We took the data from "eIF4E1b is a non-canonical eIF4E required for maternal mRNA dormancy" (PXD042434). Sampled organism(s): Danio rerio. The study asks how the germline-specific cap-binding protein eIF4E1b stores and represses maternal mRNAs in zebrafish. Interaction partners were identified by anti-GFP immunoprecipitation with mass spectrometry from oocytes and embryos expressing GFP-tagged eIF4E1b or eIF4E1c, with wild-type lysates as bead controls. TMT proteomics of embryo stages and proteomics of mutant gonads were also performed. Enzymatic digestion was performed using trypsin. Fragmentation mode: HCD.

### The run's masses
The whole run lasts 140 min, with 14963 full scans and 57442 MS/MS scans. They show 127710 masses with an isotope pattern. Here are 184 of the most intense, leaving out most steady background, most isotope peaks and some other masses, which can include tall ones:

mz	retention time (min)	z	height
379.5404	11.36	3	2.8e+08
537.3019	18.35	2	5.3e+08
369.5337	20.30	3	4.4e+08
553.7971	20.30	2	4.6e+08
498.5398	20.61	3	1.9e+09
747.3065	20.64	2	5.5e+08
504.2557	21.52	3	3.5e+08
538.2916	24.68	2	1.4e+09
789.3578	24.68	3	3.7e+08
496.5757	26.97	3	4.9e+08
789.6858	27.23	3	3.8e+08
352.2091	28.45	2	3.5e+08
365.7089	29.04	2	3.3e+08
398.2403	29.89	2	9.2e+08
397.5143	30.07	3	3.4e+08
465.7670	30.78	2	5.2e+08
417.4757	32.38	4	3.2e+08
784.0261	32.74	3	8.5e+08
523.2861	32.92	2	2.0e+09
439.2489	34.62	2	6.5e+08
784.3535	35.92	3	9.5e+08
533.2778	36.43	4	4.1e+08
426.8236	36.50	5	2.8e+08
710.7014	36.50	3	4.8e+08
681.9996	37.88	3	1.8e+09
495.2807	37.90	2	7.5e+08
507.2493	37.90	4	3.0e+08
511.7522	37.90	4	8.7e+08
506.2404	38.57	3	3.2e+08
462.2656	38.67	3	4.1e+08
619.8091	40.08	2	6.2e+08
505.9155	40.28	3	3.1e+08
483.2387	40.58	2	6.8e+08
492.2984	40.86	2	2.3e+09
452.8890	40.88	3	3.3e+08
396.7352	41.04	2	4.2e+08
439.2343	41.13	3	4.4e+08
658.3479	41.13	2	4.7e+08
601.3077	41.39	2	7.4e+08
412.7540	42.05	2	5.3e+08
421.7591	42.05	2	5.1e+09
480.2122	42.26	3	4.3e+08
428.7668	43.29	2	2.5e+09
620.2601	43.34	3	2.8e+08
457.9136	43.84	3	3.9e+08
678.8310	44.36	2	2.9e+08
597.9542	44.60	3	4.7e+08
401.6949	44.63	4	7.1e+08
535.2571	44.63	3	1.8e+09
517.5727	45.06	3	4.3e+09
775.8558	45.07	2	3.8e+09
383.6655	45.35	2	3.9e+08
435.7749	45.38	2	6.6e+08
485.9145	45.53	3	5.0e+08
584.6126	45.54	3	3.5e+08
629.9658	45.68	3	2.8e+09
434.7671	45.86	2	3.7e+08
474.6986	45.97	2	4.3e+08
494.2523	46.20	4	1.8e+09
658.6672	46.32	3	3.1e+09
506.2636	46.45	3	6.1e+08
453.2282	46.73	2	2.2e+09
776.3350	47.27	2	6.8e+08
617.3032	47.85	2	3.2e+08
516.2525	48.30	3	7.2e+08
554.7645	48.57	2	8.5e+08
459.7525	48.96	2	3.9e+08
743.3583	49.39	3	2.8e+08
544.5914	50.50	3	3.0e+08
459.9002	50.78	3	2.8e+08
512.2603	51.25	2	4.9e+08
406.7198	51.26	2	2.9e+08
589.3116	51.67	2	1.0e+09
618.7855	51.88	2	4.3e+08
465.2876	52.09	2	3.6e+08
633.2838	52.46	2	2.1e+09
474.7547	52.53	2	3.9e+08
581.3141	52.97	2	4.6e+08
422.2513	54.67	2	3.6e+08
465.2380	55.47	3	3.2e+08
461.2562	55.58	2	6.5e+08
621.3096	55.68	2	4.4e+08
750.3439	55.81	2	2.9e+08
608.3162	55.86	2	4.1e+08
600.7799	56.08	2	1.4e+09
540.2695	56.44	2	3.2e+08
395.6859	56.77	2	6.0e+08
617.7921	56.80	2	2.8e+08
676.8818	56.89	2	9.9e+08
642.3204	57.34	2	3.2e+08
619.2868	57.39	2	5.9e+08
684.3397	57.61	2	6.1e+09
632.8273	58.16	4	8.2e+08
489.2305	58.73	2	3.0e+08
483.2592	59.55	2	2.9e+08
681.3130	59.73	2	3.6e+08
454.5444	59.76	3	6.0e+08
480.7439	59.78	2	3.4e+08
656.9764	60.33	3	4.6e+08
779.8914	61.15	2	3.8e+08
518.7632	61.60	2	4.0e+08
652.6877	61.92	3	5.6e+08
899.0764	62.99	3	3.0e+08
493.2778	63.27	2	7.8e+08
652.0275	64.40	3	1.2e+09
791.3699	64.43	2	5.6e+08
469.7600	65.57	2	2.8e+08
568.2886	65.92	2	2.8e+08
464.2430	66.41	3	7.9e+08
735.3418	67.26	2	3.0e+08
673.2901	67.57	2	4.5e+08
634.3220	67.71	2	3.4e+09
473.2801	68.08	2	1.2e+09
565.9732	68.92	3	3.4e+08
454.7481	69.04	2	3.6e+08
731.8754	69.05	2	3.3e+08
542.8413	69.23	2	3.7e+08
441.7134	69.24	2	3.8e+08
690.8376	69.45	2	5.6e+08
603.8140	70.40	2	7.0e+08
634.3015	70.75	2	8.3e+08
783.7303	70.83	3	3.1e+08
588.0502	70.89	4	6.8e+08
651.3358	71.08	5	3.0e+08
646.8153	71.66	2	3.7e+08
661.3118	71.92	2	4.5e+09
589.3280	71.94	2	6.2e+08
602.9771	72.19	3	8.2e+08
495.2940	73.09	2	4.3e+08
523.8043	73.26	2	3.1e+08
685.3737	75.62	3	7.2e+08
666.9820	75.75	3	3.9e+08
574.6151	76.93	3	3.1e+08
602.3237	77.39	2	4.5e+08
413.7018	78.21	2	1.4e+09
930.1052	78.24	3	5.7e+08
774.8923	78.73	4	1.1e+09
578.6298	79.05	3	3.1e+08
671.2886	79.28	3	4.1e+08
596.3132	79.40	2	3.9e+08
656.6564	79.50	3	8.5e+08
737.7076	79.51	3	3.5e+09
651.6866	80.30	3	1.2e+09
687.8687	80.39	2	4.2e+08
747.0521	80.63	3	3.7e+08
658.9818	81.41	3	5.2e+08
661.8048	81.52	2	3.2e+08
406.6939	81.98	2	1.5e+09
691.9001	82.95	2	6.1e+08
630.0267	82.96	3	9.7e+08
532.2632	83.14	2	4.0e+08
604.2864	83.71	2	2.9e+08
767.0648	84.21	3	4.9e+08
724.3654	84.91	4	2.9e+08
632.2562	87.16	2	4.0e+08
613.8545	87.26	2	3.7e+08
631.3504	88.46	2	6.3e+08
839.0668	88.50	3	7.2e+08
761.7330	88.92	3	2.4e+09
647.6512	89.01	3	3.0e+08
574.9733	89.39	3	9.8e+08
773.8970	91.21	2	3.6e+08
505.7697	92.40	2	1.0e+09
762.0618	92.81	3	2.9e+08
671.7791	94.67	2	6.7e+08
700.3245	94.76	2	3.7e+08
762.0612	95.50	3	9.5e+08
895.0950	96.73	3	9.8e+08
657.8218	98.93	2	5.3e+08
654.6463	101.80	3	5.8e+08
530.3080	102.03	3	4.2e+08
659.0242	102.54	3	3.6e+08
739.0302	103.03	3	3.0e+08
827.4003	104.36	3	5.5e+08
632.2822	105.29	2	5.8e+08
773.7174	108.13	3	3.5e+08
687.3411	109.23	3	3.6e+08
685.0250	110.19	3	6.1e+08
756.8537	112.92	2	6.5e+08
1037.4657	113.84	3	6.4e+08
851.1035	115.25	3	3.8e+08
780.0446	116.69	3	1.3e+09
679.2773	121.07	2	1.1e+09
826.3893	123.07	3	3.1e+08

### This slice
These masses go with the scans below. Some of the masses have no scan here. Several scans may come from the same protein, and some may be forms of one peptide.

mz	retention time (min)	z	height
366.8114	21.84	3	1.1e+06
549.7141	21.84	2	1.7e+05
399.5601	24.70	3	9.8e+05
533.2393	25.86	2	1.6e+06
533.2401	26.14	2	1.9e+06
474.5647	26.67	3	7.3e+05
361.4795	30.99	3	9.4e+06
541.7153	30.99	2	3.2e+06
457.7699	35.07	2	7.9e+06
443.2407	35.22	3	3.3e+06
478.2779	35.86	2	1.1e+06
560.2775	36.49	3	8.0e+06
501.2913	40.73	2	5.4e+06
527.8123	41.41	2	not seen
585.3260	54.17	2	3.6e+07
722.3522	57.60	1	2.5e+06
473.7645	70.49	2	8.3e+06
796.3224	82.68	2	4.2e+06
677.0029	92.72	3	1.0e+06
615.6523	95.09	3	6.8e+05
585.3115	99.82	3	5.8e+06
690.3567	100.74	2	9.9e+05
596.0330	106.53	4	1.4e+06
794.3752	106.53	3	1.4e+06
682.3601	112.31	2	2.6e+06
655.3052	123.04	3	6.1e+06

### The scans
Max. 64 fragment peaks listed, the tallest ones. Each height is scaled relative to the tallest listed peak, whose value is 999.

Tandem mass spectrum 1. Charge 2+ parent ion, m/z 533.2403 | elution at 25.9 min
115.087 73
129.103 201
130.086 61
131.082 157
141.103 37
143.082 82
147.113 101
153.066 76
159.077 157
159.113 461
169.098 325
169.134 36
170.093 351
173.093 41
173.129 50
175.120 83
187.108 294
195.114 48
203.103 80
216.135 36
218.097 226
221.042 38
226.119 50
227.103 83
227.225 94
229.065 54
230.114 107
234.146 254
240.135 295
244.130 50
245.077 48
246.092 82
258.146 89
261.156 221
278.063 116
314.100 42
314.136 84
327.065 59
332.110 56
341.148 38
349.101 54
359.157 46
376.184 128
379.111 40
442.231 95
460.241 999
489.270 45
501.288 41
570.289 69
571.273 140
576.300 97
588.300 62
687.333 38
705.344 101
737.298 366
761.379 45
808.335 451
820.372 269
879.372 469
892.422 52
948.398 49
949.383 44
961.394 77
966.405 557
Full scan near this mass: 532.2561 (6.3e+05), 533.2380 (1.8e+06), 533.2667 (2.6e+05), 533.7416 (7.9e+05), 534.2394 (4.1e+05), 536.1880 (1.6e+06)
Leading candidate: VSAAC[+45.9877]QPESK
Certainty: 0.90
Source protein: Vitellogenin 3, phosvitinless isoform X1 (vtg3, A0AC58GPD5)
Fragment ions:
y4: 460.241
y9: 966.405
y8: 879.372
a2: 159.113
y7: 808.335
y6: 737.298
b2-H2O: 169.098
b3-H2O: 240.135
b2: 187.108
y2: 234.146
y1-H2O: 129.103
int SA-CO: 131.082
int SA: 159.077
y5-NH3: 571.273
int C[+45.9877]Q: 278.063
int SAA: 230.114
y1: 147.113
y4-H2O: 442.231
b3: 258.146
int PES: 314.136
int PE: 227.103
int AA: 143.082
int AA-CO: 115.087
y5-H2O: 570.289
y5: 588.300
y1-NH3: 130.086
int AC[+45.9877]Q: 349.101
int QP: 226.119
y9-H2O: 948.398
y9-NH3: 949.383
int SAAC[+45.9877]: 379.111
int AC[+45.9877]: 221.042
y2-H2O: 216.135

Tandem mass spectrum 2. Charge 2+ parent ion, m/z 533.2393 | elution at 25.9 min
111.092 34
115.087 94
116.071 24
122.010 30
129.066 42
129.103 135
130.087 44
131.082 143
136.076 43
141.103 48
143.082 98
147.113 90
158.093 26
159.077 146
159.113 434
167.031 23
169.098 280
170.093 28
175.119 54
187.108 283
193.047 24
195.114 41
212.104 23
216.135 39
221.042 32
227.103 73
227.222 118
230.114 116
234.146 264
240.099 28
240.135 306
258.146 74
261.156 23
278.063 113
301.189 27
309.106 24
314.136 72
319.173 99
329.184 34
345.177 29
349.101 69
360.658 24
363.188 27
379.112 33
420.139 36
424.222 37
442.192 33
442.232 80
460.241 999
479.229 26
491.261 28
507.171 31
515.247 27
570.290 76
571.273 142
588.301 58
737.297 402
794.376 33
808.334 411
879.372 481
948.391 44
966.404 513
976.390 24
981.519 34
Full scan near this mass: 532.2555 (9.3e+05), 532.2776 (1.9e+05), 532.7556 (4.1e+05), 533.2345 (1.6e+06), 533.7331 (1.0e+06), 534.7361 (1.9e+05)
Same precursor as scan 1 and at about the same time. Recurring here: scan 1's y1, y2, y4, y5, y6, y7, y8 and y9.
Leading candidate: VSAAC[+45.9877]QPESK
Certainty: 0.90
Source protein: Vitellogenin 3, phosvitinless isoform X1 (vtg3, A0AC58GPD5)
Fragment ions:
y4: 460.241
y9: 966.404
y8: 879.372
a2: 159.113
y7: 808.334
y6: 737.297
b3-H2O: 240.135
b2: 187.108
b2-H2O: 169.098
y2: 234.146
int SA: 159.077
int SA-CO: 131.082
y5-NH3: 571.273
y1-H2O: 129.103
int SAA: 230.114
int C[+45.9877]Q: 278.063
int AA: 143.082
int AA-CO: 115.087
y1: 147.113
y4-H2O: 442.232
y5-H2O: 570.290
b3: 258.146
int PE: 227.103
int PES: 314.136
int AC[+45.9877]Q: 349.101
y5: 588.301
y1-NH3: 130.087
y9-H2O: 948.391
y2-H2O: 216.135
int AAC[+45.9877]Q: 420.139
b4: 329.184
int QPES: 442.192
int SAAC[+45.9877]: 379.112
int AC[+45.9877]: 221.042
y3-H2O: 345.177
y3: 363.188
a4: 301.189
int AC[+45.9877]-CO: 193.047
int SAA-H2O: 212.104

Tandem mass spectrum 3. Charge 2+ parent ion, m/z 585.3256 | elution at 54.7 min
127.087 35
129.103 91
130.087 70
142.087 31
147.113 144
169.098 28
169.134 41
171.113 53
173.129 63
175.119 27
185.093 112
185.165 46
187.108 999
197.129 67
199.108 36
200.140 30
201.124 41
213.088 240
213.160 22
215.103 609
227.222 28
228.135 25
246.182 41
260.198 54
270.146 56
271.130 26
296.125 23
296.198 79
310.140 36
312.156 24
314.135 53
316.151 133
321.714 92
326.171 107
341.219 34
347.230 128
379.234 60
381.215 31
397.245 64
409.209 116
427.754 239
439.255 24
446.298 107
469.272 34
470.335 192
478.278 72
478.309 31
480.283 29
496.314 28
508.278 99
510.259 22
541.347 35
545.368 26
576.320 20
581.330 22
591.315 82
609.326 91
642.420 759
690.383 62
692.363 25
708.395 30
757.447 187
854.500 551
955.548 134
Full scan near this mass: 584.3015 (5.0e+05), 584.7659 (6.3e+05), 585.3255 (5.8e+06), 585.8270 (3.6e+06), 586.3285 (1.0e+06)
Leading candidate: DVTPDPVVTVK
Certainty: 0.99
Source protein: Vitellogenin 3, phosvitinless isoform X1 (vtg3, A0AC58GPD5)
Fragment ions:
a2: 187.108
y6: 642.420
b2: 215.103
y8: 854.500
int PD: 213.088
y8^2+: 427.754
y7: 757.447
y1: 147.113
y9: 955.548
b3: 316.151
y3: 347.230
int PDPV: 409.209
int PD-CO: 185.093
y4: 446.298
int PDPVV: 508.278
y6^2+: 321.714
y1-H2O: 129.103
int PDPVVT: 609.326
int PVV: 296.198
y9^2+: 478.278
y1-NH3: 130.087
int PV: 197.129
int PVVT: 397.245
int VT-CO: 173.129
int TPD: 314.135
int TP-CO: 171.113
int PV-CO: 169.134
int VT: 201.124
y2: 246.182
int TP: 199.108
int PDP: 310.140
y9-H2O^2+: 469.272
int PVVTV: 496.314
y5: 545.368
int DPV: 312.156
int TPD-H2O: 296.125
p-H2O^2+: 576.320

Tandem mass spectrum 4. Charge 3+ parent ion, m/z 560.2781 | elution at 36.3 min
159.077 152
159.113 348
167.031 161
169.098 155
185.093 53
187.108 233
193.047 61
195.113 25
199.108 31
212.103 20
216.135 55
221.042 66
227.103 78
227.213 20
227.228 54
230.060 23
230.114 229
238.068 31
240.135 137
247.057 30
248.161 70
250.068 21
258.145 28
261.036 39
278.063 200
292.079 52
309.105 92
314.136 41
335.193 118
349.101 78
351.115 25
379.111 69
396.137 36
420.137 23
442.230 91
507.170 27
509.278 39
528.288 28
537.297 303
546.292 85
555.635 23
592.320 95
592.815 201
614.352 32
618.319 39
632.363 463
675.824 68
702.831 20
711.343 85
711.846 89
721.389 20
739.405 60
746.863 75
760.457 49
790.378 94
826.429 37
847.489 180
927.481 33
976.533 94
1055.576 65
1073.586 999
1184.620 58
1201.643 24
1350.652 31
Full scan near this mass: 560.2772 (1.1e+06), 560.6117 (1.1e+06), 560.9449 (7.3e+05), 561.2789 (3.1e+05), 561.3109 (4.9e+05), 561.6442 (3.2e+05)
Compared with scan 1, the neutral mass is about 613.35 Da heavier. Recurring here: scan 1's b2 and b3. Moved by the same mass: that scan's y1 to 760.457 (y7 here), y2 to 847.489 (y8 here), y4 to 1073.586 (y10 here), y5 to 1201.643 (y11 here), y6 to 1350.652 (y12 here).
Leading candidate: VSAAC[+45.9877]QPESKPSISTK
Certainty: 0.90
Source protein: Vitellogenin 3, phosvitinless isoform X1 (vtg3, A0AC58GPD5)
Fragment ions:
y10: 1073.586
y6: 632.363
a2: 159.113
y10^2+: 537.297
b2: 187.108
int SAA: 230.114
y11-NH3^2+: 592.815
int C[+45.9877]Q: 278.063
y8: 847.489
b2-H2O: 169.098
int SA: 159.077
b3-H2O: 240.135
y3: 335.193
y11-H2O^2+: 592.320
y9: 976.533
y15^2+: 790.378
int PESK: 442.230
y13^2+ M+1: 711.846
y13^2+: 711.343
int PE: 227.103
int AC[+45.9877]Q: 349.101
y14^2+: 746.863
y2: 248.161
int SAAC[+45.9877]: 379.111
y12^2+: 675.824
int AC[+45.9877]: 221.042
y10-H2O: 1055.576
int AC[+45.9877]-CO: 193.047
y11-NH3: 1184.620
int SK: 216.135
int PS: 185.093
int AAC[+45.9877]: 292.079
y7: 760.457
int PES: 314.136
y6-H2O: 614.352
y12: 1350.652
int PE-CO: 199.108
b3: 258.145
y10-H2O^2+: 528.288
y11: 1201.643
int AAC[+45.9877]Q: 420.137
int C[+45.9877]Q-CO: 250.068
y13-NH3^2+: 702.831
int SAA-H2O: 212.103

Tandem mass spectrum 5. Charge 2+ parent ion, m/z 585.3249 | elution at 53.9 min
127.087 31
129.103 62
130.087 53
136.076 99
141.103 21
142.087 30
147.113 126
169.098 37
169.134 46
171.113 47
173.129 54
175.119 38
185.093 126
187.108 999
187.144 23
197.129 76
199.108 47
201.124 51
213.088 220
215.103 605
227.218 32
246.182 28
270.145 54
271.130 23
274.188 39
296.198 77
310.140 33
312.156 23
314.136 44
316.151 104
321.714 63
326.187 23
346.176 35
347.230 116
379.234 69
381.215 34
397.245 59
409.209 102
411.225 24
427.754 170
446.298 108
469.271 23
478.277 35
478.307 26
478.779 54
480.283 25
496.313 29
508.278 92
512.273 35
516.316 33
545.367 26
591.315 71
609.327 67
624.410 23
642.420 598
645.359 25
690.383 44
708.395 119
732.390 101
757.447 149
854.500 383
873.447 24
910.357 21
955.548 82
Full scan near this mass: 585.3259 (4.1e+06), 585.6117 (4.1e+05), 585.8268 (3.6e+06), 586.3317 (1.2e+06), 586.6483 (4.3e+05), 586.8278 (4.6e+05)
Same precursor as scan 3. Recurring here: that scan's y5, y6, y6^2+, y7, y8, y8^2+, y9 and y9^2+.
Leading candidate: DVTPDPVVTVK
Certainty: 0.99
Source protein: Vitellogenin 3, phosvitinless isoform X1 (vtg3, A0AC58GPD5)
Fragment ions:
a2: 187.108
b2: 215.103
y6: 642.420
y8: 854.500
int PD: 213.088
y8^2+: 427.754
y7: 757.447
int PD-CO: 185.093
y1: 147.113
y3: 347.230
y4: 446.298
b3: 316.151
int PDPV: 409.209
int PDPVV: 508.278
y9: 955.548
int PVV: 296.198
int PV: 197.129
int PDPVVT: 609.327
y6^2+: 321.714
y1-H2O: 129.103
int PVVT: 397.245
int VT-CO: 173.129
y1-NH3: 130.087
int VT: 201.124
int TP-CO: 171.113
int TP: 199.108
int PV-CO: 169.134
int TPD: 314.136
y9^2+: 478.277
int PDP: 310.140
int PVVTV: 496.313
y2: 246.182
y5: 545.367
int DPVV: 411.225
y9-H2O^2+: 469.271
y6-H2O: 624.410
int DPV: 312.156

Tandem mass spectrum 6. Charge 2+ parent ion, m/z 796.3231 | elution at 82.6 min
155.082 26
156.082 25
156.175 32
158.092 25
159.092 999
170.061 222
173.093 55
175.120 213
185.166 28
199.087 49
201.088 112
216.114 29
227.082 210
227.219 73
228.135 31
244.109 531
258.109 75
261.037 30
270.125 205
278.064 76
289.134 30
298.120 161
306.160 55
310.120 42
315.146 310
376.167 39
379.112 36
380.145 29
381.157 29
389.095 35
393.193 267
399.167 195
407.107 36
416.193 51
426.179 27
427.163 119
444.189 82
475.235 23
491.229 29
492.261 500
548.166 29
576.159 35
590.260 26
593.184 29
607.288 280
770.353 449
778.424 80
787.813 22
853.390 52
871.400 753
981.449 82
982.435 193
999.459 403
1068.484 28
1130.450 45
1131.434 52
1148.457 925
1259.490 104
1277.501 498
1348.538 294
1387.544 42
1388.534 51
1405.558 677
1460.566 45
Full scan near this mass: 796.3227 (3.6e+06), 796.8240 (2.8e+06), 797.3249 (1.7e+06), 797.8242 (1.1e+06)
Leading candidate: WGAEC[+45.9877]QTYDVSMR
Certainty: 0.90
Source protein: Vitellogenin 3, phosvitinless isoform X1 (vtg3, A0AC58GPD5)
Fragment ions:
immonium W: 159.092
y9: 1148.457
y7: 871.400
y12: 1405.558
b2: 244.109
y4: 492.261
y10: 1277.501
y6: 770.353
y8: 999.459
b3: 315.146
y11: 1348.538
y5: 607.288
y3: 393.193
y1: 175.120
y8-NH3: 982.435
int AE: 201.088
y10-H2O: 1259.490
b4: 444.189
y8-H2O: 981.449
int C[+45.9877]Q: 278.064
int GAE: 258.109
y2: 306.160
int AE-CO: 173.093
y7-H2O: 853.390
y9-NH3: 1131.434
y12-NH3: 1388.534
a4: 416.193
y9-H2O: 1130.450
y12-H2O: 1387.544
y3-NH3: 376.167
int C[+45.9877]QT: 379.112
int EC[+45.9877]Q: 407.107
int EC[+45.9877]Q-H2O: 389.095
y2-NH3: 289.134
a2: 216.114
int TYD: 380.145
y8-H2O^2+: 491.229
b5: 593.184
b4-H2O: 426.179
y5-NH3: 590.260
y1-NH3: 158.092
y4-NH3: 475.235
p-NH3^2+: 787.813

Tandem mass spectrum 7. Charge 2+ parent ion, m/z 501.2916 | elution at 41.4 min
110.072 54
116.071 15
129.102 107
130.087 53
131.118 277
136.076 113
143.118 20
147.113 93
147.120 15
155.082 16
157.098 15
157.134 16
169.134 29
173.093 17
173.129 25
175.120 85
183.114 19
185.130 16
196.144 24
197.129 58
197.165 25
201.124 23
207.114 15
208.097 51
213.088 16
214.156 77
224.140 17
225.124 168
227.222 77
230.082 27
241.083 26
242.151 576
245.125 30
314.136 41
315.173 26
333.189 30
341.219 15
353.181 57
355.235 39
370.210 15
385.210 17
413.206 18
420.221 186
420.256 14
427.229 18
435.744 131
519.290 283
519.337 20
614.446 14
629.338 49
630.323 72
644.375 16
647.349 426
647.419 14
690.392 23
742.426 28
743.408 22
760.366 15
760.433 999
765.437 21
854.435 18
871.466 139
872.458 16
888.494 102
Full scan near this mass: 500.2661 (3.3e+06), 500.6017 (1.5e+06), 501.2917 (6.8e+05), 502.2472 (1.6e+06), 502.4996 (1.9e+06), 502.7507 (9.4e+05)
Leading candidate: IQIQVSASR
Certainty: 0.99
Source protein: Vitellogenin 3, phosvitinless isoform X1 (vtg3, A0AC58GPD5)
Fragment ions:
y7: 760.433
b2: 242.151
y6: 647.349
y5: 519.290
y4: 420.221
b2-NH3: 225.124
y8-NH3: 871.466
y8-H2O^2+: 435.744
y8: 888.494
y1: 175.120
a2: 214.156
y6-NH3: 630.323
y6-H2O: 629.338
b3: 355.235
y2-NH3: 245.125
y3: 333.189
y7-H2O: 742.426
y7-NH3: 743.408
b2-H2O: 224.140
int IQV: 341.219
int QIQ: 370.210

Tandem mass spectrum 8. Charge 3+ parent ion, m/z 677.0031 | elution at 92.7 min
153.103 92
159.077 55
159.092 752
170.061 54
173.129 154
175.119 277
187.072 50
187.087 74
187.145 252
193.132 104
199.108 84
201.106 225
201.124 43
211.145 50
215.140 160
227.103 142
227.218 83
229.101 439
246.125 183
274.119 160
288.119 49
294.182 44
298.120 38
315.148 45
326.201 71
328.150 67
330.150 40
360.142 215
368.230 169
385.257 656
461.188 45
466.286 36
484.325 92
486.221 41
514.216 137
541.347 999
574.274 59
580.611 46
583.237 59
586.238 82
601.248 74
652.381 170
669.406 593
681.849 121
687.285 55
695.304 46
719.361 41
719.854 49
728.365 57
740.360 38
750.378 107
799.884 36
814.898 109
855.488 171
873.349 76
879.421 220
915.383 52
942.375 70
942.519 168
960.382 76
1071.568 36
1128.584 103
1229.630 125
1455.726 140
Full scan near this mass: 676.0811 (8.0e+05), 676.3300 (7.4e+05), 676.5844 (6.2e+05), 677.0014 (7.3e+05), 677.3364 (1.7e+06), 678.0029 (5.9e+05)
Leading candidate: ITPMMPETGESWQGVPLR
Certainty: 0.99
Source protein: Vitellogenin 3, phosvitinless isoform X1 (vtg3, A0AC58GPD5)
Fragment ions:
y5: 541.347
immonium W: 159.092
y3: 385.257
y6: 669.406
int PM: 229.101
y1: 175.119
a2: 187.145
int PM-CO: 201.106
int PMM: 360.142
int SW-CO: 246.125
y7: 855.488
y6-NH3: 652.381
y3-NH3: 368.230
y8: 942.519
b2: 215.140
int SW: 274.119
int PE: 227.103
y13: 1455.726
int PETGE: 514.216
y11: 1229.630
y3^2+: 193.132
y10: 1128.584
y4: 484.325
int TP: 199.108
int PMMPE: 586.238
int PETGES: 601.248
int PET: 328.150
b5: 574.274
y13^2+: 728.365
int PMMPET: 687.285
int TG: 159.077
int GE: 187.072
int PL: 211.145
int ETG: 288.119
y13-NH3^2+: 719.854
int WQ: 315.148
int TPMM: 461.188
b3-H2O: 294.182
y13-H2O^2+: 719.361
int TPM: 330.150
y9: 1071.568

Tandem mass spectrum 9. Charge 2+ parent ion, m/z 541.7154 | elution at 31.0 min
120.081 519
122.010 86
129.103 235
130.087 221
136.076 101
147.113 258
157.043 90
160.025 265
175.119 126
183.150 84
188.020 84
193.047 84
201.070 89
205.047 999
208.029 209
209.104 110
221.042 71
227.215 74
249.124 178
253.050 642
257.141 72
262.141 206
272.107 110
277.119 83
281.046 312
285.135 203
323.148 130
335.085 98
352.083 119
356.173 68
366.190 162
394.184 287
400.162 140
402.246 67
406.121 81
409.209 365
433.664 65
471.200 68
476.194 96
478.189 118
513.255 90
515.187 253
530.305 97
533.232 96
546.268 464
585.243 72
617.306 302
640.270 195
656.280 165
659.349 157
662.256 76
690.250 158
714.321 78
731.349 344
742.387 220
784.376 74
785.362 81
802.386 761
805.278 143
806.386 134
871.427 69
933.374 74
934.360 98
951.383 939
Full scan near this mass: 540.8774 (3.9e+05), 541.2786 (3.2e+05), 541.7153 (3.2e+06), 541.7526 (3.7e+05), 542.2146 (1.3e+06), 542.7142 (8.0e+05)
Leading candidate: MC[+45.9877]ANAHFDK
Certainty: 0.90
Source protein: Vitellogenin 3, phosvitinless isoform X1 (vtg3, A0AC58GPD5)
Fragment ions:
y8: 951.383
y7: 802.386
a2: 253.050
immonium F: 120.081
y4: 546.268
y3: 409.209
y6: 731.349
b2: 281.046
y5: 617.306
int ANAH: 394.184
y1: 147.113
y1-H2O: 129.103
y1-NH3: 130.087
y2: 262.141
int HF: 285.135
int HFD: 400.162
int NAH: 323.148
b3: 352.083
int AH: 209.104
y8-NH3: 934.360
int C[+45.9877]AN: 335.085
y8^2+: 476.194
int C[+45.9877]A-CO: 193.047
int C[+45.9877]ANA: 406.121
y7-NH3: 785.362
y6-NH3: 714.321
y7-H2O: 784.376
y8-H2O: 933.374
int HF-CO: 257.141
int C[+45.9877]A: 221.042
int AHF: 356.173
int AHFD: 471.200

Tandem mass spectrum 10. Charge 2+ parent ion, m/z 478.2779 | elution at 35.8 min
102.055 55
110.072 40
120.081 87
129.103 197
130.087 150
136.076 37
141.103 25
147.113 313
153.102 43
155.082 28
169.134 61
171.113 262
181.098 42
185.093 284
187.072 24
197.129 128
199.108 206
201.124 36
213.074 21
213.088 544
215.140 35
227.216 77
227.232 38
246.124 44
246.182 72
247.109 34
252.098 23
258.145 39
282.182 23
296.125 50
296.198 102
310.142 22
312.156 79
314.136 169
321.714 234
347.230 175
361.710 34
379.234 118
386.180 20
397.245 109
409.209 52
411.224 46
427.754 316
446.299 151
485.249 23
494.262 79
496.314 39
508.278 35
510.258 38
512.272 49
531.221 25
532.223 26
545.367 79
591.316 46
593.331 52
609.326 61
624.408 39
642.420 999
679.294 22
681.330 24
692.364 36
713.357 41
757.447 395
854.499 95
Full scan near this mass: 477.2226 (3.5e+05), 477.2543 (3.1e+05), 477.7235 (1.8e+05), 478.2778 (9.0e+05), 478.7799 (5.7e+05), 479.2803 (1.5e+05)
Relative to scan 5, the neutral mass is about 214.09 Da lighter. The peaks in common include scan 5's y3, y4, y5, y6, y6^2+, y7, y8 and y8^2+.
Leading candidate: TPDPVVTVK
Certainty: 0.99
Source protein: Vitellogenin 3, phosvitinless isoform X1 (vtg3, A0AC58GPD5)
Fragment ions:
y6: 642.420
int PD: 213.088
y7: 757.447
y8^2+: 427.754
y1: 147.113
int PD-CO: 185.093
a2: 171.113
y6^2+: 321.714
b2: 199.108
y1-H2O: 129.103
y3: 347.230
b3: 314.136
y4: 446.299
y1-NH3: 130.087
int PV: 197.129
int PVVT: 397.245
int PVV: 296.198
y8: 854.499
int DPV: 312.156
y5: 545.367
y2: 246.182
b6: 609.326
int PV-CO: 169.134
int PDPV: 409.209
b3-H2O: 296.125
int DPVV: 411.224
b6-H2O: 591.316
b2-H2O: 181.098
y6-H2O: 624.408
int PVVTV: 496.314
b5: 510.258
b7-H2O: 692.364
int VT: 201.124
int PDPVV: 508.278
y4-NH3^2+: 215.140
int PDP: 310.142

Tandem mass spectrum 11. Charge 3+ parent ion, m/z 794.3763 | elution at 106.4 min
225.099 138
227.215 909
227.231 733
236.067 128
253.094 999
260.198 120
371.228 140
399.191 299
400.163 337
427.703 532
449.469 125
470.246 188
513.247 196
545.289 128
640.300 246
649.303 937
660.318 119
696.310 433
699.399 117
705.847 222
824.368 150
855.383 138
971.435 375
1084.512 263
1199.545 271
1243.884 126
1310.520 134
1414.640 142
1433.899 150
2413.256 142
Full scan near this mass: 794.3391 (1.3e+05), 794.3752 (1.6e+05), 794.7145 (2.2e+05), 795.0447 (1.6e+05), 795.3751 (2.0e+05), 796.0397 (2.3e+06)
Leading candidate: DHFLFHGINTDLFQC[+45.9877]GTELK
Certainty: 0.90
Source protein: Vitellogenin 3, phosvitinless isoform X1 (vtg3, A0AC58GPD5)
Fragment ions:
b2: 253.094
b11^2+: 649.303
b7^2+: 427.703
y6: 696.310
y8: 971.435
b3: 400.163
b6^2+: 399.191
y10: 1199.545
y9: 1084.512
b11-H2O^2+: 640.300
b12^2+: 705.847
b4: 513.247
y7: 824.368
y12: 1414.640
y3-H2O: 371.228
a2: 225.099
int HFLF: 545.289
y2: 260.198
b5: 660.318

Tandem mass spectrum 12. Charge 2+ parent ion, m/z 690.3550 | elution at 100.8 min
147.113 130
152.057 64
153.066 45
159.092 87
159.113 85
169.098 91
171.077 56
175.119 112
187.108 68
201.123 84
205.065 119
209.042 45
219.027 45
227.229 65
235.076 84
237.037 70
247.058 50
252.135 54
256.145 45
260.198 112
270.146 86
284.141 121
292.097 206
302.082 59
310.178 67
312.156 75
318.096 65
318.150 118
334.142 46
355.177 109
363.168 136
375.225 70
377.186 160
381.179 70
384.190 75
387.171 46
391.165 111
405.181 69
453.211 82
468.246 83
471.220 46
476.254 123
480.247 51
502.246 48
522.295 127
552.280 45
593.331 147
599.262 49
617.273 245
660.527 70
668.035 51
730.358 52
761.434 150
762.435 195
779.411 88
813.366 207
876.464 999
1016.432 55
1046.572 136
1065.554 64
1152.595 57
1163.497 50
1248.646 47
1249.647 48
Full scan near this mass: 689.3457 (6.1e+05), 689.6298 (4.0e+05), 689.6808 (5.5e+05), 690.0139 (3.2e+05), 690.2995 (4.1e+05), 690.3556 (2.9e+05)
Leading candidate: VSM[+15.9949]GLPWAFDLK
Certainty: 0.99
Source protein: Vitellogenin 3, phosvitinless isoform X1 (vtg3, A0AC58GPD5)
Fragment ions:
y7: 876.464
int PWAFD: 617.273
int SM[+15.9949]G: 292.097
y5: 593.331
a4: 363.168
y9: 1046.572
y1: 147.113
y4: 522.295
int M[+15.9949]GL: 318.150
y2: 260.198
b4: 391.165
int PWA: 355.177
b2-H2O: 169.098
y6: 779.411
immonium W: 159.092
b3-CH4SO: 270.146
a2: 159.113
y3: 375.225
int SM[+15.9949]GL: 405.181
b2: 187.108
int PWAFDL: 730.358
int PWAF: 502.246
b3: 334.142

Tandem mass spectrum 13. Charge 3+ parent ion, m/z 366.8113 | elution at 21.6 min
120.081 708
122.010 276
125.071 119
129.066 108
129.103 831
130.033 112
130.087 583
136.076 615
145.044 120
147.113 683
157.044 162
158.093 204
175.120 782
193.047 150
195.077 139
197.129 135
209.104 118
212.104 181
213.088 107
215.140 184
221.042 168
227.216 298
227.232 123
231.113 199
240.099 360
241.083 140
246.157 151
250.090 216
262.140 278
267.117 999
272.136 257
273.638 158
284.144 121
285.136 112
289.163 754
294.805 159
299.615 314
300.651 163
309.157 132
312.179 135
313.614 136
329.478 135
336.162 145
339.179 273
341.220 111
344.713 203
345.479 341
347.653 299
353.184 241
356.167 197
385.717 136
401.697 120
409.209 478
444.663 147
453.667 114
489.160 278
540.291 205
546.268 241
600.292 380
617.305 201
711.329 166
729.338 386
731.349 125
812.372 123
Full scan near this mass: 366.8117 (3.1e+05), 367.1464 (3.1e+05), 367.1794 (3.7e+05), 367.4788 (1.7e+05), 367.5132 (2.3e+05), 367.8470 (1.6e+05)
Relative to scan 9, this peptide measures about 16.00 Da heavier. Recurring here: that scan's y1, y2, y3, y4, y5 and y6.
Leading candidate: M[+15.9949]C[+45.9877]ANAHFDK
Certainty: 0.90
Source protein: Vitellogenin 3, phosvitinless isoform X1 (vtg3, A0AC58GPD5)
Fragment ions:
y1-H2O: 129.103
immonium F: 120.081
y1: 147.113
y1-NH3: 130.087
y3: 409.209
p-CH4SO^3+: 345.479
y2: 262.140
b5-CH4SO: 489.160
y4: 546.268
y5: 617.305
y4^2+: 273.638
y5^2+: 309.157
y6: 731.349
y7^2+: 401.697

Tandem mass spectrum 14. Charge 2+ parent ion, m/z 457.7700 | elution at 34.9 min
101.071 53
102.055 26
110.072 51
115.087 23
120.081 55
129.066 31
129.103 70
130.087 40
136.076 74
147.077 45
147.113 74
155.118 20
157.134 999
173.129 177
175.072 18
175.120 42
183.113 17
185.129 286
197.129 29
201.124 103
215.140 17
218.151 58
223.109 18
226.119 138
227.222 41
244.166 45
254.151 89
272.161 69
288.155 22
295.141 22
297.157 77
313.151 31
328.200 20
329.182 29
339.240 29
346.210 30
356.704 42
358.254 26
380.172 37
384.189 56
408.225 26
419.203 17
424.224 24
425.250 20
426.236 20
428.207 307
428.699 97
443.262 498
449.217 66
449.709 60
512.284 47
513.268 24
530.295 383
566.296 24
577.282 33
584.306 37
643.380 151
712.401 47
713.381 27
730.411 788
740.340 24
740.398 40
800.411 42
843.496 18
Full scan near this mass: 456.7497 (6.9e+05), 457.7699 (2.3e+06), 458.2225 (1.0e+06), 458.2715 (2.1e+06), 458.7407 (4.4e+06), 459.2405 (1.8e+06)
Leading candidate: ALSLSPQAK
Certainty: 0.99
Source protein: Vitellogenin 3, phosvitinless isoform X1 (vtg3, A0AC58GPD5)
Fragment ions:
a2: 157.134
y7: 730.411
y4: 443.262
y5: 530.295
b2: 185.129
y6: 643.380
int PQ: 226.119
y2-NH3: 201.124
b3-H2O: 254.151
int PQA: 297.157
y1: 147.113
y1-H2O: 129.103
b3: 272.161
y2: 218.151
int SPQA: 384.189
immonium Q: 101.071
y7-H2O: 712.401
y5-H2O: 512.284
a3: 244.166
y7-H2O^2+: 356.704
y1-NH3: 130.087
int SPQ: 313.151
y3: 346.210
y3-NH3: 329.182
y7-NH3: 713.381
y5-NH3: 513.268
int SLS: 288.155
int SPQ-H2O: 295.141
y4-NH3: 426.236
y4-H2O: 425.250
y3-H2O: 328.200
y8: 843.496

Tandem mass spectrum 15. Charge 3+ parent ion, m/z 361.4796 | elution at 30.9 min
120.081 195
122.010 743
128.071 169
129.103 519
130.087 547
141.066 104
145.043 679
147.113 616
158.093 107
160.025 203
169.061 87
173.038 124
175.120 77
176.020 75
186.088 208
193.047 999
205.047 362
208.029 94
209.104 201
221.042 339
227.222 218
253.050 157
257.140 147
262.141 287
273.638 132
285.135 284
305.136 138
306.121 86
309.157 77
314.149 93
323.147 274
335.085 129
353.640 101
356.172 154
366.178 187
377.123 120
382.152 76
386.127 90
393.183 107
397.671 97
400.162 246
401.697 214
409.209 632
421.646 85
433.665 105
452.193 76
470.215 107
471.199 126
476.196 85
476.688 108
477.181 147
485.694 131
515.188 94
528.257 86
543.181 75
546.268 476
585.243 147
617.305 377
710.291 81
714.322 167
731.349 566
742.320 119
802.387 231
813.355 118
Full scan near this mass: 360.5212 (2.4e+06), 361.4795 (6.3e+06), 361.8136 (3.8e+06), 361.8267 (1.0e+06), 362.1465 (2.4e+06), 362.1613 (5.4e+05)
Same neutral mass as scan 9, in a different charge state and at about the same time. Shared peaks include scan 9's y1, y2, y3, y4, y5, y6, y7 and y8^2+.
Leading candidate: MC[+45.9877]ANAHFDK
Certainty: 0.90
Source protein: Vitellogenin 3, phosvitinless isoform X1 (vtg3, A0AC58GPD5)
Fragment ions:
y3: 409.209
y1: 147.113
y6: 731.349
y1-NH3: 130.087
y1-H2O: 129.103
y4: 546.268
y5: 617.305
y2: 262.141
int NAH: 323.147
int HFD: 400.162
y7: 802.387
y7^2+: 401.697
immonium F: 120.081
y6^2+: 366.178
y6-NH3: 714.322
a2: 253.050
int AHF: 356.172
y4^2+: 273.638
int C[+45.9877]AN: 335.085
int AHFD: 471.199
y7-NH3^2+: 393.183
int NAHF: 470.215
y4-H2O: 528.257
y8^2+: 476.196
y5^2+: 309.157

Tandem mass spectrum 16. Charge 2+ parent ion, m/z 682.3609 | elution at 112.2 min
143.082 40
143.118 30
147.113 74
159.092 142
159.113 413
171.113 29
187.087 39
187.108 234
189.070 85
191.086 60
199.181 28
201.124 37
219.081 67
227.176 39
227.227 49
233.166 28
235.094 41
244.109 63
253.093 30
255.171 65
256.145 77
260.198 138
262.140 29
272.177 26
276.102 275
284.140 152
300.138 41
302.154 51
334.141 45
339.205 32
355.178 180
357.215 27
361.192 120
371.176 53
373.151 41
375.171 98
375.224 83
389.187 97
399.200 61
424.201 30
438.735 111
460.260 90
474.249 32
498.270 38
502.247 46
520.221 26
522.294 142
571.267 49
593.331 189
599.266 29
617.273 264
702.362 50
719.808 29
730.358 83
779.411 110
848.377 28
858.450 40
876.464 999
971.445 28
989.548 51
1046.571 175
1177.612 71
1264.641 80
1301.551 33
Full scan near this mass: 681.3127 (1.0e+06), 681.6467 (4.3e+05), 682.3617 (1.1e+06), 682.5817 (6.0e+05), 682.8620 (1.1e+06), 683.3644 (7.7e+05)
Relative to scan 12, the neutral mass is about 15.99 Da lighter. The peaks in common include that scan's y1, y2, y3, y4, y5, y6, y7 and y9. Shifted by that mass: that scan's b4 to 375.171.
Leading candidate: VSMGLPWAFDLK
Certainty: 0.99
Source protein: Vitellogenin 3, phosvitinless isoform X1 (vtg3, A0AC58GPD5)
Fragment ions:
y7: 876.464
a2: 159.113
int SMG: 276.102
int PWAFD: 617.273
b2: 187.108
y5: 593.331
int PWA: 355.178
y9: 1046.571
int PW: 284.140
y4: 522.294
immonium W: 159.092
y2: 260.198
y7^2+: 438.735
y6: 779.411
b4: 375.171
int SMGL: 389.187
int MG: 189.070
y3: 375.224
int PWAFDL: 730.358
y11: 1264.641
int PW-CO: 256.145
y1: 147.113
y10: 1177.612
int SM: 219.081
int SM-CO: 191.086
int MGL: 302.154
y8: 989.548
int PWAF: 502.247
int AFD: 334.141
b3-H2O: 300.138
y7-H2O: 858.450
int GL-CO: 143.118
int GL: 171.113
y3-H2O: 357.215
int WAFD: 520.221

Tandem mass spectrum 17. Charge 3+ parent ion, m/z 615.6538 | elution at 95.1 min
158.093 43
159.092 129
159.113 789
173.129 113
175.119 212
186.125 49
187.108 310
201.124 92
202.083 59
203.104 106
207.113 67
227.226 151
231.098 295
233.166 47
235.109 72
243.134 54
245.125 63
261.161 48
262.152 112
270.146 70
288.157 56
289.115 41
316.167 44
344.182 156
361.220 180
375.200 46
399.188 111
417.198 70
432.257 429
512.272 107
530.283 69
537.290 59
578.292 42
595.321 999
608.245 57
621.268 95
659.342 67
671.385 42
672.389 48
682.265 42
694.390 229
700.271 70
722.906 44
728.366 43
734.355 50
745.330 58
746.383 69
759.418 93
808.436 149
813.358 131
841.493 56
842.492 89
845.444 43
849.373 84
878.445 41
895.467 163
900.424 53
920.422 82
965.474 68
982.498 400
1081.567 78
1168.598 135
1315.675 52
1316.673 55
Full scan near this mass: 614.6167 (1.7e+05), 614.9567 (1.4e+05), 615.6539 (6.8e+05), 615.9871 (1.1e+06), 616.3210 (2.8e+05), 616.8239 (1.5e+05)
Leading candidate: SVTELFSVSSNVYAVSR
Certainty: 0.99
Source protein: Vitellogenin 3, phosvitinless isoform X1 (vtg3, A0AC58GPD5)
Fragment ions:
y5: 595.321
a2: 159.113
y4: 432.257
y9: 982.498
b2: 187.108
int TE: 231.098
y6: 694.390
y1: 175.119
y3: 361.220
y8: 895.467
int TEL: 344.182
y7: 808.436
y11: 1168.598
int VT-CO: 173.129
y2: 262.152
b4-H2O: 399.188
b5-H2O: 512.272
int TE-CO: 203.104
int VT: 201.124
y10: 1081.567
int FS: 235.109
b4: 417.198
b3-H2O: 270.146
b5: 530.283
y9-NH3: 965.474
int FS-CO: 207.113
b6-H2O: 659.342
y2-NH3: 245.125
int SN: 202.083
b3: 288.157
y12 M+1: 1316.673
int EL: 243.134
y12: 1315.675
int LF: 261.161
int LF-CO: 233.166
y1-NH3: 158.093
b8-H2O: 845.444
y5-NH3: 578.292
y8-NH3: 878.445
int SSN: 289.115

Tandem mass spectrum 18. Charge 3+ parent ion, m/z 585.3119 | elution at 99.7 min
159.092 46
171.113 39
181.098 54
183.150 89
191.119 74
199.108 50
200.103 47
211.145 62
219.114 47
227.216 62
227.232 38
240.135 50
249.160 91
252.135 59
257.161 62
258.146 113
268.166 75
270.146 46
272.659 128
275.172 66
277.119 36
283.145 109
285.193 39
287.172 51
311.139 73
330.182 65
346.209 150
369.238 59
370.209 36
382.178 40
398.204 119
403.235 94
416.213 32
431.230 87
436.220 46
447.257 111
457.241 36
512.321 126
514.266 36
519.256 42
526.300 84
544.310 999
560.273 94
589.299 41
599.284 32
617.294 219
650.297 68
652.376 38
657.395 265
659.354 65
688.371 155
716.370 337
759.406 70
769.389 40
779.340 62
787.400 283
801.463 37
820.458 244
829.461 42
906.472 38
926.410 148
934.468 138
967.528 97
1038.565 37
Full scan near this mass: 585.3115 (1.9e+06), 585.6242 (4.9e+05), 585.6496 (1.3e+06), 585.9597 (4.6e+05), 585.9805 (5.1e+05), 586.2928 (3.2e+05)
Leading candidate: PLGYEGVAFYLPTAQK
Certainty: 0.99
Source protein: Vitellogenin 3, phosvitinless isoform X1 (vtg3, A0AC58GPD5)
Fragment ions:
y5: 544.310
b8: 787.400
y6: 657.395
y7: 820.458
b6: 617.294
y3: 346.209
b9: 934.468
y5^2+: 272.659
int PTAQ: 398.204
y2-NH3: 258.146
y4: 447.257
int FY-CO: 283.145
y8: 967.528
a4: 403.235
b5: 560.273
a2: 183.150
b4: 431.230
y5-H2O: 526.300
b3: 268.166
int AF-CO: 191.119
int FY: 311.139
a8: 759.406
y2: 275.172
b2: 211.145
y2-H2O: 257.161
int PTA-H2O: 252.135
int PT-H2O: 181.098
int PT: 199.108
int AF: 219.114
int AQ: 200.103
int PTA: 270.146
a6: 589.299
int AFY: 382.178
b8-H2O: 769.389
int LG: 171.113
a9: 906.472
y9: 1038.565
b6-H2O: 599.284

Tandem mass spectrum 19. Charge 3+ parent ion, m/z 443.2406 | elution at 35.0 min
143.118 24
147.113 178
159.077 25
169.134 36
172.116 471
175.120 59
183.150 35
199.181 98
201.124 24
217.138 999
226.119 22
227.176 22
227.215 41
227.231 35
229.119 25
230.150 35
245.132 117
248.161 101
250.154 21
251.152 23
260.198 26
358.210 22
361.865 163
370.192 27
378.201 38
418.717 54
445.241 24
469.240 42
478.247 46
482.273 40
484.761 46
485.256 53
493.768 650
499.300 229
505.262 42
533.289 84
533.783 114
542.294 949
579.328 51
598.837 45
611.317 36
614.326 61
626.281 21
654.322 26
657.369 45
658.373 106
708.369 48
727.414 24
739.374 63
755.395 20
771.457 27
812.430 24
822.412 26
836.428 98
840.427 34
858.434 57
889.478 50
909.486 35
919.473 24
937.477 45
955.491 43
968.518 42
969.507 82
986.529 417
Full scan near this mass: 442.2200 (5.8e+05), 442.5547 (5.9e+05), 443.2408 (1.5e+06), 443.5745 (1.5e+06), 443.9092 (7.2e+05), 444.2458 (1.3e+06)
Leading candidate: MLPPLRDEQTK
Certainty: 0.99
Source protein: Vitellogenin 3, phosvitinless isoform X1 (vtg3, A0AC58GPD5)
Fragment ions:
a2: 217.138
y9^2+: 542.294
y8^2+: 493.768
y8: 986.529
y1: 147.113
y9^3+: 361.865
b2: 245.132
y9-NH3^2+: 533.783
y2: 248.161
y9-H2O^2+: 533.289
y8-NH3: 969.507
int PLRDEQ: 739.374
y8-NH3^2+: 485.256
int PPLRD: 579.328
y7: 889.478
int PPLRDE: 708.369
y8-H2O^2+: 484.761
y10^2+: 598.837
y8-H2O: 968.518
y4: 505.262
int PLRD: 482.273
int PLRDE: 611.317
y2-H2O: 230.150
y7^2+: 445.241
y3-H2O: 358.210

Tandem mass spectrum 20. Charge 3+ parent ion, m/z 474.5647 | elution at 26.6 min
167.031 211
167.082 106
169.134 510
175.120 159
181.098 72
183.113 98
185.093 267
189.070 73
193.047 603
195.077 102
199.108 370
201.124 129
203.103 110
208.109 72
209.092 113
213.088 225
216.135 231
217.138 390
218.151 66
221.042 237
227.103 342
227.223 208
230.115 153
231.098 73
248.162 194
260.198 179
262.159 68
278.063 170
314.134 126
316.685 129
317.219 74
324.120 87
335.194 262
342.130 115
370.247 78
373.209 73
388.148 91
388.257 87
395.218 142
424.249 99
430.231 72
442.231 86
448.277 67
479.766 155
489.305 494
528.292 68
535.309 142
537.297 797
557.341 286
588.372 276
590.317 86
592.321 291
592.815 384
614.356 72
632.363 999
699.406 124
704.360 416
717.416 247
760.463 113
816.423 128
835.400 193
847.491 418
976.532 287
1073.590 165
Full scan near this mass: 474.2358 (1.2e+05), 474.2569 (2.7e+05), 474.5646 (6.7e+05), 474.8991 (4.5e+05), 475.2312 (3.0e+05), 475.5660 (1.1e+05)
Relative to scan 4, this peptide measures about 257.14 Da lighter. Recurring here: that scan's y2, y3, y6, y7, y8, y9, y10 and y10^2+.
Leading candidate: AC[+45.9877]QPESKPSISTK
Certainty: 0.90
Source protein: Vitellogenin 3, phosvitinless isoform X1 (vtg3, A0AC58GPD5)
Fragment ions:
y6: 632.363
y10^2+: 537.297
a2: 193.047
y8: 847.491
y11-NH3^2+: 592.815
int PE-CO: 199.108
int PE: 227.103
y11-H2O^2+: 592.321
y9: 976.532
int PS: 185.093
y3: 335.194
b2: 221.042
int SK: 216.135
y2: 248.162
int C[+45.9877]Q: 278.063
y10: 1073.590
y9-H2O^2+: 479.766
y5: 535.309
y6^2+: 316.685
int SI: 201.124
int PES: 314.134
y7: 760.463
int PE-H2O: 209.092
int PS-H2O: 167.082
y8^2+: 424.249
int SI-H2O: 183.113
int PESK: 442.231
y6-H2O: 614.356
y10-H2O^2+: 528.292
y4: 448.277

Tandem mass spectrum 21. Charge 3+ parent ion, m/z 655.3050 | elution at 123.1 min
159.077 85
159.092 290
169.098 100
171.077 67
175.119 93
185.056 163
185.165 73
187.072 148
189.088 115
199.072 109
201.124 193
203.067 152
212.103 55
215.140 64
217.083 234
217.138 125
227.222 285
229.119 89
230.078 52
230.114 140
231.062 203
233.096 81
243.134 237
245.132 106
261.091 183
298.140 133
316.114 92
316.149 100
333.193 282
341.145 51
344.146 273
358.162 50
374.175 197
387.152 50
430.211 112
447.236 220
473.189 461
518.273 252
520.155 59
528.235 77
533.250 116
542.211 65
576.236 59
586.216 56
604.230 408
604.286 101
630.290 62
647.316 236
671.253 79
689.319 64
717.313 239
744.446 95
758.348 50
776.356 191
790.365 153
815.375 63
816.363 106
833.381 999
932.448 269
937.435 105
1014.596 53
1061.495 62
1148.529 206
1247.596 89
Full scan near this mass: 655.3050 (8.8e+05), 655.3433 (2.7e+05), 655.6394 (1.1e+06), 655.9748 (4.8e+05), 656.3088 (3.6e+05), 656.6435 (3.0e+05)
Leading candidate: DDIEMIVSEVGEEANWK
Certainty: 0.99
Source protein: Vitellogenin 3, phosvitinless isoform X1 (vtg3, A0AC58GPD5)
Fragment ions:
y7: 833.381
b4: 473.189
b5: 604.230
immonium W: 159.092
y2: 333.193
b3: 344.146
y8: 932.448
y4: 518.273
b6: 717.313
int IE: 243.134
y5: 647.316
int SE: 217.083
y3: 447.236
y10: 1148.529
b2: 231.062
int IEM: 374.175
int DI-CO: 201.124
y6: 776.356
int EM: 261.091
a2: 203.067
int GE: 187.072
int MI-CO: 217.138
int SE-CO: 189.088
y3-NH3: 430.211
int SE-H2O: 199.072
int MI: 245.132
a3: 316.149
int GEE: 316.114
y11: 1247.596
int DI: 229.119
int GE-CO: 159.077
int EM-CO: 233.096
int IE-CO: 215.140
a6: 689.319
y7-H2O: 815.375
y5-NH3: 630.290
y9: 1061.495
a5: 576.236
b5-H2O: 586.216
int GEEA: 387.152
int DIE: 358.162
y6-H2O: 758.348

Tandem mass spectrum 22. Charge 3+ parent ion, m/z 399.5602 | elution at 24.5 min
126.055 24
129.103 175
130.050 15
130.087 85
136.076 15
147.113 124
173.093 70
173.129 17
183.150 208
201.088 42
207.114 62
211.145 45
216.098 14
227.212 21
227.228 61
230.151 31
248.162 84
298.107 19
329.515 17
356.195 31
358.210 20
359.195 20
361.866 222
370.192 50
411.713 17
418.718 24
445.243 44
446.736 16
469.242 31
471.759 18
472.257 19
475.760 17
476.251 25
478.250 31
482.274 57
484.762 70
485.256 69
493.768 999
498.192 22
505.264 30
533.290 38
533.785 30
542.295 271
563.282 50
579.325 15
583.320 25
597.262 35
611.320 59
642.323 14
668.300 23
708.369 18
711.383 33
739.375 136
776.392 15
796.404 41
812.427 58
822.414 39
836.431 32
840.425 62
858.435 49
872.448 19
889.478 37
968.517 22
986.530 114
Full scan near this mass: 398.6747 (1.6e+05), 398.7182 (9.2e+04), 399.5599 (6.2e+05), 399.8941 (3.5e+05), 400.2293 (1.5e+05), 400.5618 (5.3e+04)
Compared with scan 19, this peptide measures about 131.04 Da lighter. The peaks in common include scan 19's y2, y4, y7, y7^2+, y8, y8^2+, y9^2+ and y9^3+.
Leading candidate: LPPLRDEQTK
Certainty: 0.99
Source protein: Vitellogenin 3, phosvitinless isoform X1 (vtg3, A0AC58GPD5)
Fragment ions:
y8^2+: 493.768
y9^2+: 542.295
y9^3+: 361.866
a2: 183.150
y1-H2O: 129.103
int PLRDEQ: 739.375
y1: 147.113
y8: 986.530
y1-NH3: 130.087
y2: 248.162
y8-H2O^2+: 484.762
y8-NH3^2+: 485.256
int PLRDE: 611.320
int PLRD: 482.274
b2: 211.145
y7^2+: 445.243
y9-H2O^2+: 533.290
y7: 889.478
y2-H2O: 230.151
y9-NH3^2+: 533.785
y4: 505.264
y8-H2O: 968.517
y3-H2O: 358.210
y3-NH3: 359.195
y7-NH3: 872.448
int PPLRDE: 708.369
y8^3+: 329.515
int PPLRD: 579.325
y6: 776.392

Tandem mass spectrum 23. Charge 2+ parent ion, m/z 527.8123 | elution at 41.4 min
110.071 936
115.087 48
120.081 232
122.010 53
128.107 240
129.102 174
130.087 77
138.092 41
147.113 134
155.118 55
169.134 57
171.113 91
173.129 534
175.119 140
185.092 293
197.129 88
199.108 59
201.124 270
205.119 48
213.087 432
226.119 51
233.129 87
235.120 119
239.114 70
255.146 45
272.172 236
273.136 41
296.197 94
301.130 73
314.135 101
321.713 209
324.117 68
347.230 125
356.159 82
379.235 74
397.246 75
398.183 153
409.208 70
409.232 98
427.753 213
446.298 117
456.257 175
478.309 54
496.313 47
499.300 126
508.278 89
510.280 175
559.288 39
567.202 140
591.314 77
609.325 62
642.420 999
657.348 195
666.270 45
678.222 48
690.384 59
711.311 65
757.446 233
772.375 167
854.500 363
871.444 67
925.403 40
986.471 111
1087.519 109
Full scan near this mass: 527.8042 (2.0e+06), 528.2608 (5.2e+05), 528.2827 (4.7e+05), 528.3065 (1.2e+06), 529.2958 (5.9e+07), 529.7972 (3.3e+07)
Compared with scan 10, this peptide measures about 99.07 Da heavier. Shared peaks include scan 10's y1, y3, y4, y6, y6^2+, y7, y8 and y8^2+. Moved by the same mass: scan 10's b5 to 609.325 (b6 here).
Leading candidate: VTPDPVVTVK
Certainty: 0.99
Source protein: Vitellogenin 3, phosvitinless isoform X1 (vtg3, A0AC58GPD5)
Fragment ions:
y6: 642.420
a2: 173.129
y8: 854.500
b2: 201.124
y7: 757.446
y8^2+: 427.753
y6^2+: 321.713
y1-H2O: 129.102
y1: 147.113
y3: 347.230
y4: 446.298
int TPD: 314.135
int PVV: 296.197
int PDPVV: 508.278
y1-NH3: 130.087
b6-H2O: 591.314
int PVVT: 397.246
int PDPV: 409.208
b6: 609.325
b7-H2O: 690.384
int PVVTV: 496.313

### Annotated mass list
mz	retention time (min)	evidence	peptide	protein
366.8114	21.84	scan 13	M[+15.9949]C[+45.9877]ANAHFDK	vtg3
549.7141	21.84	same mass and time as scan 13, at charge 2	M[+15.9949]C[+45.9877]ANAHFDK	vtg3
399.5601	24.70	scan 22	LPPLRDEQTK	vtg3
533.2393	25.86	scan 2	VSAAC[+45.9877]QPESK	vtg3
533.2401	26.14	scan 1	VSAAC[+45.9877]QPESK	vtg3
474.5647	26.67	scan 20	AC[+45.9877]QPESKPSISTK	vtg3
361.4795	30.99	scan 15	MC[+45.9877]ANAHFDK	vtg3
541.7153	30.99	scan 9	MC[+45.9877]ANAHFDK	vtg3
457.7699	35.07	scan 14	ALSLSPQAK	vtg3
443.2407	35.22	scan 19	MLPPLRDEQTK	vtg3
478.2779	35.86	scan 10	TPDPVVTVK	vtg3
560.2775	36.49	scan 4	VSAAC[+45.9877]QPESKPSISTK	vtg3
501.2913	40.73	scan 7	IQIQVSASR	vtg3
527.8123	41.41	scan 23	VTPDPVVTVK	vtg3
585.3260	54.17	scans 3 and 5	DVTPDPVVTVK	vtg3
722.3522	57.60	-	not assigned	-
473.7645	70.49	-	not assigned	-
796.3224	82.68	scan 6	WGAEC[+45.9877]QTYDVSMR	vtg3
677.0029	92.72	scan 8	ITPMMPETGESWQGVPLR	vtg3
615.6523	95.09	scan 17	SVTELFSVSSNVYAVSR	vtg3
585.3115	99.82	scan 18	PLGYEGVAFYLPTAQK	vtg3
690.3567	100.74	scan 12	VSM[+15.9949]GLPWAFDLK	vtg3
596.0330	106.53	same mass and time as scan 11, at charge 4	DHFLFHGINTDLFQC[+45.9877]GTELK	vtg3
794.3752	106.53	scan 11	DHFLFHGINTDLFQC[+45.9877]GTELK	vtg3
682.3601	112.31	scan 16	VSMGLPWAFDLK	vtg3
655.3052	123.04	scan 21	DDIEMIVSEVGEEANWK	vtg3

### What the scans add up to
- Scans 1, 2, 3, 4, 5, 6, 7, 8, 9, 10, 11, 12, 13, 14, 15, 16, 17, 18, 19, 20, 21, 22 and 23: 18 peptides of Vitellogenin 3, phosvitinless isoform X1 (vtg3, A0AC58GPD5). These scans cover residues 861-880, 883-894, 911-927, 937-965, 1026-1034, 1077-1138 and 1149-1177 of its 1265 residues.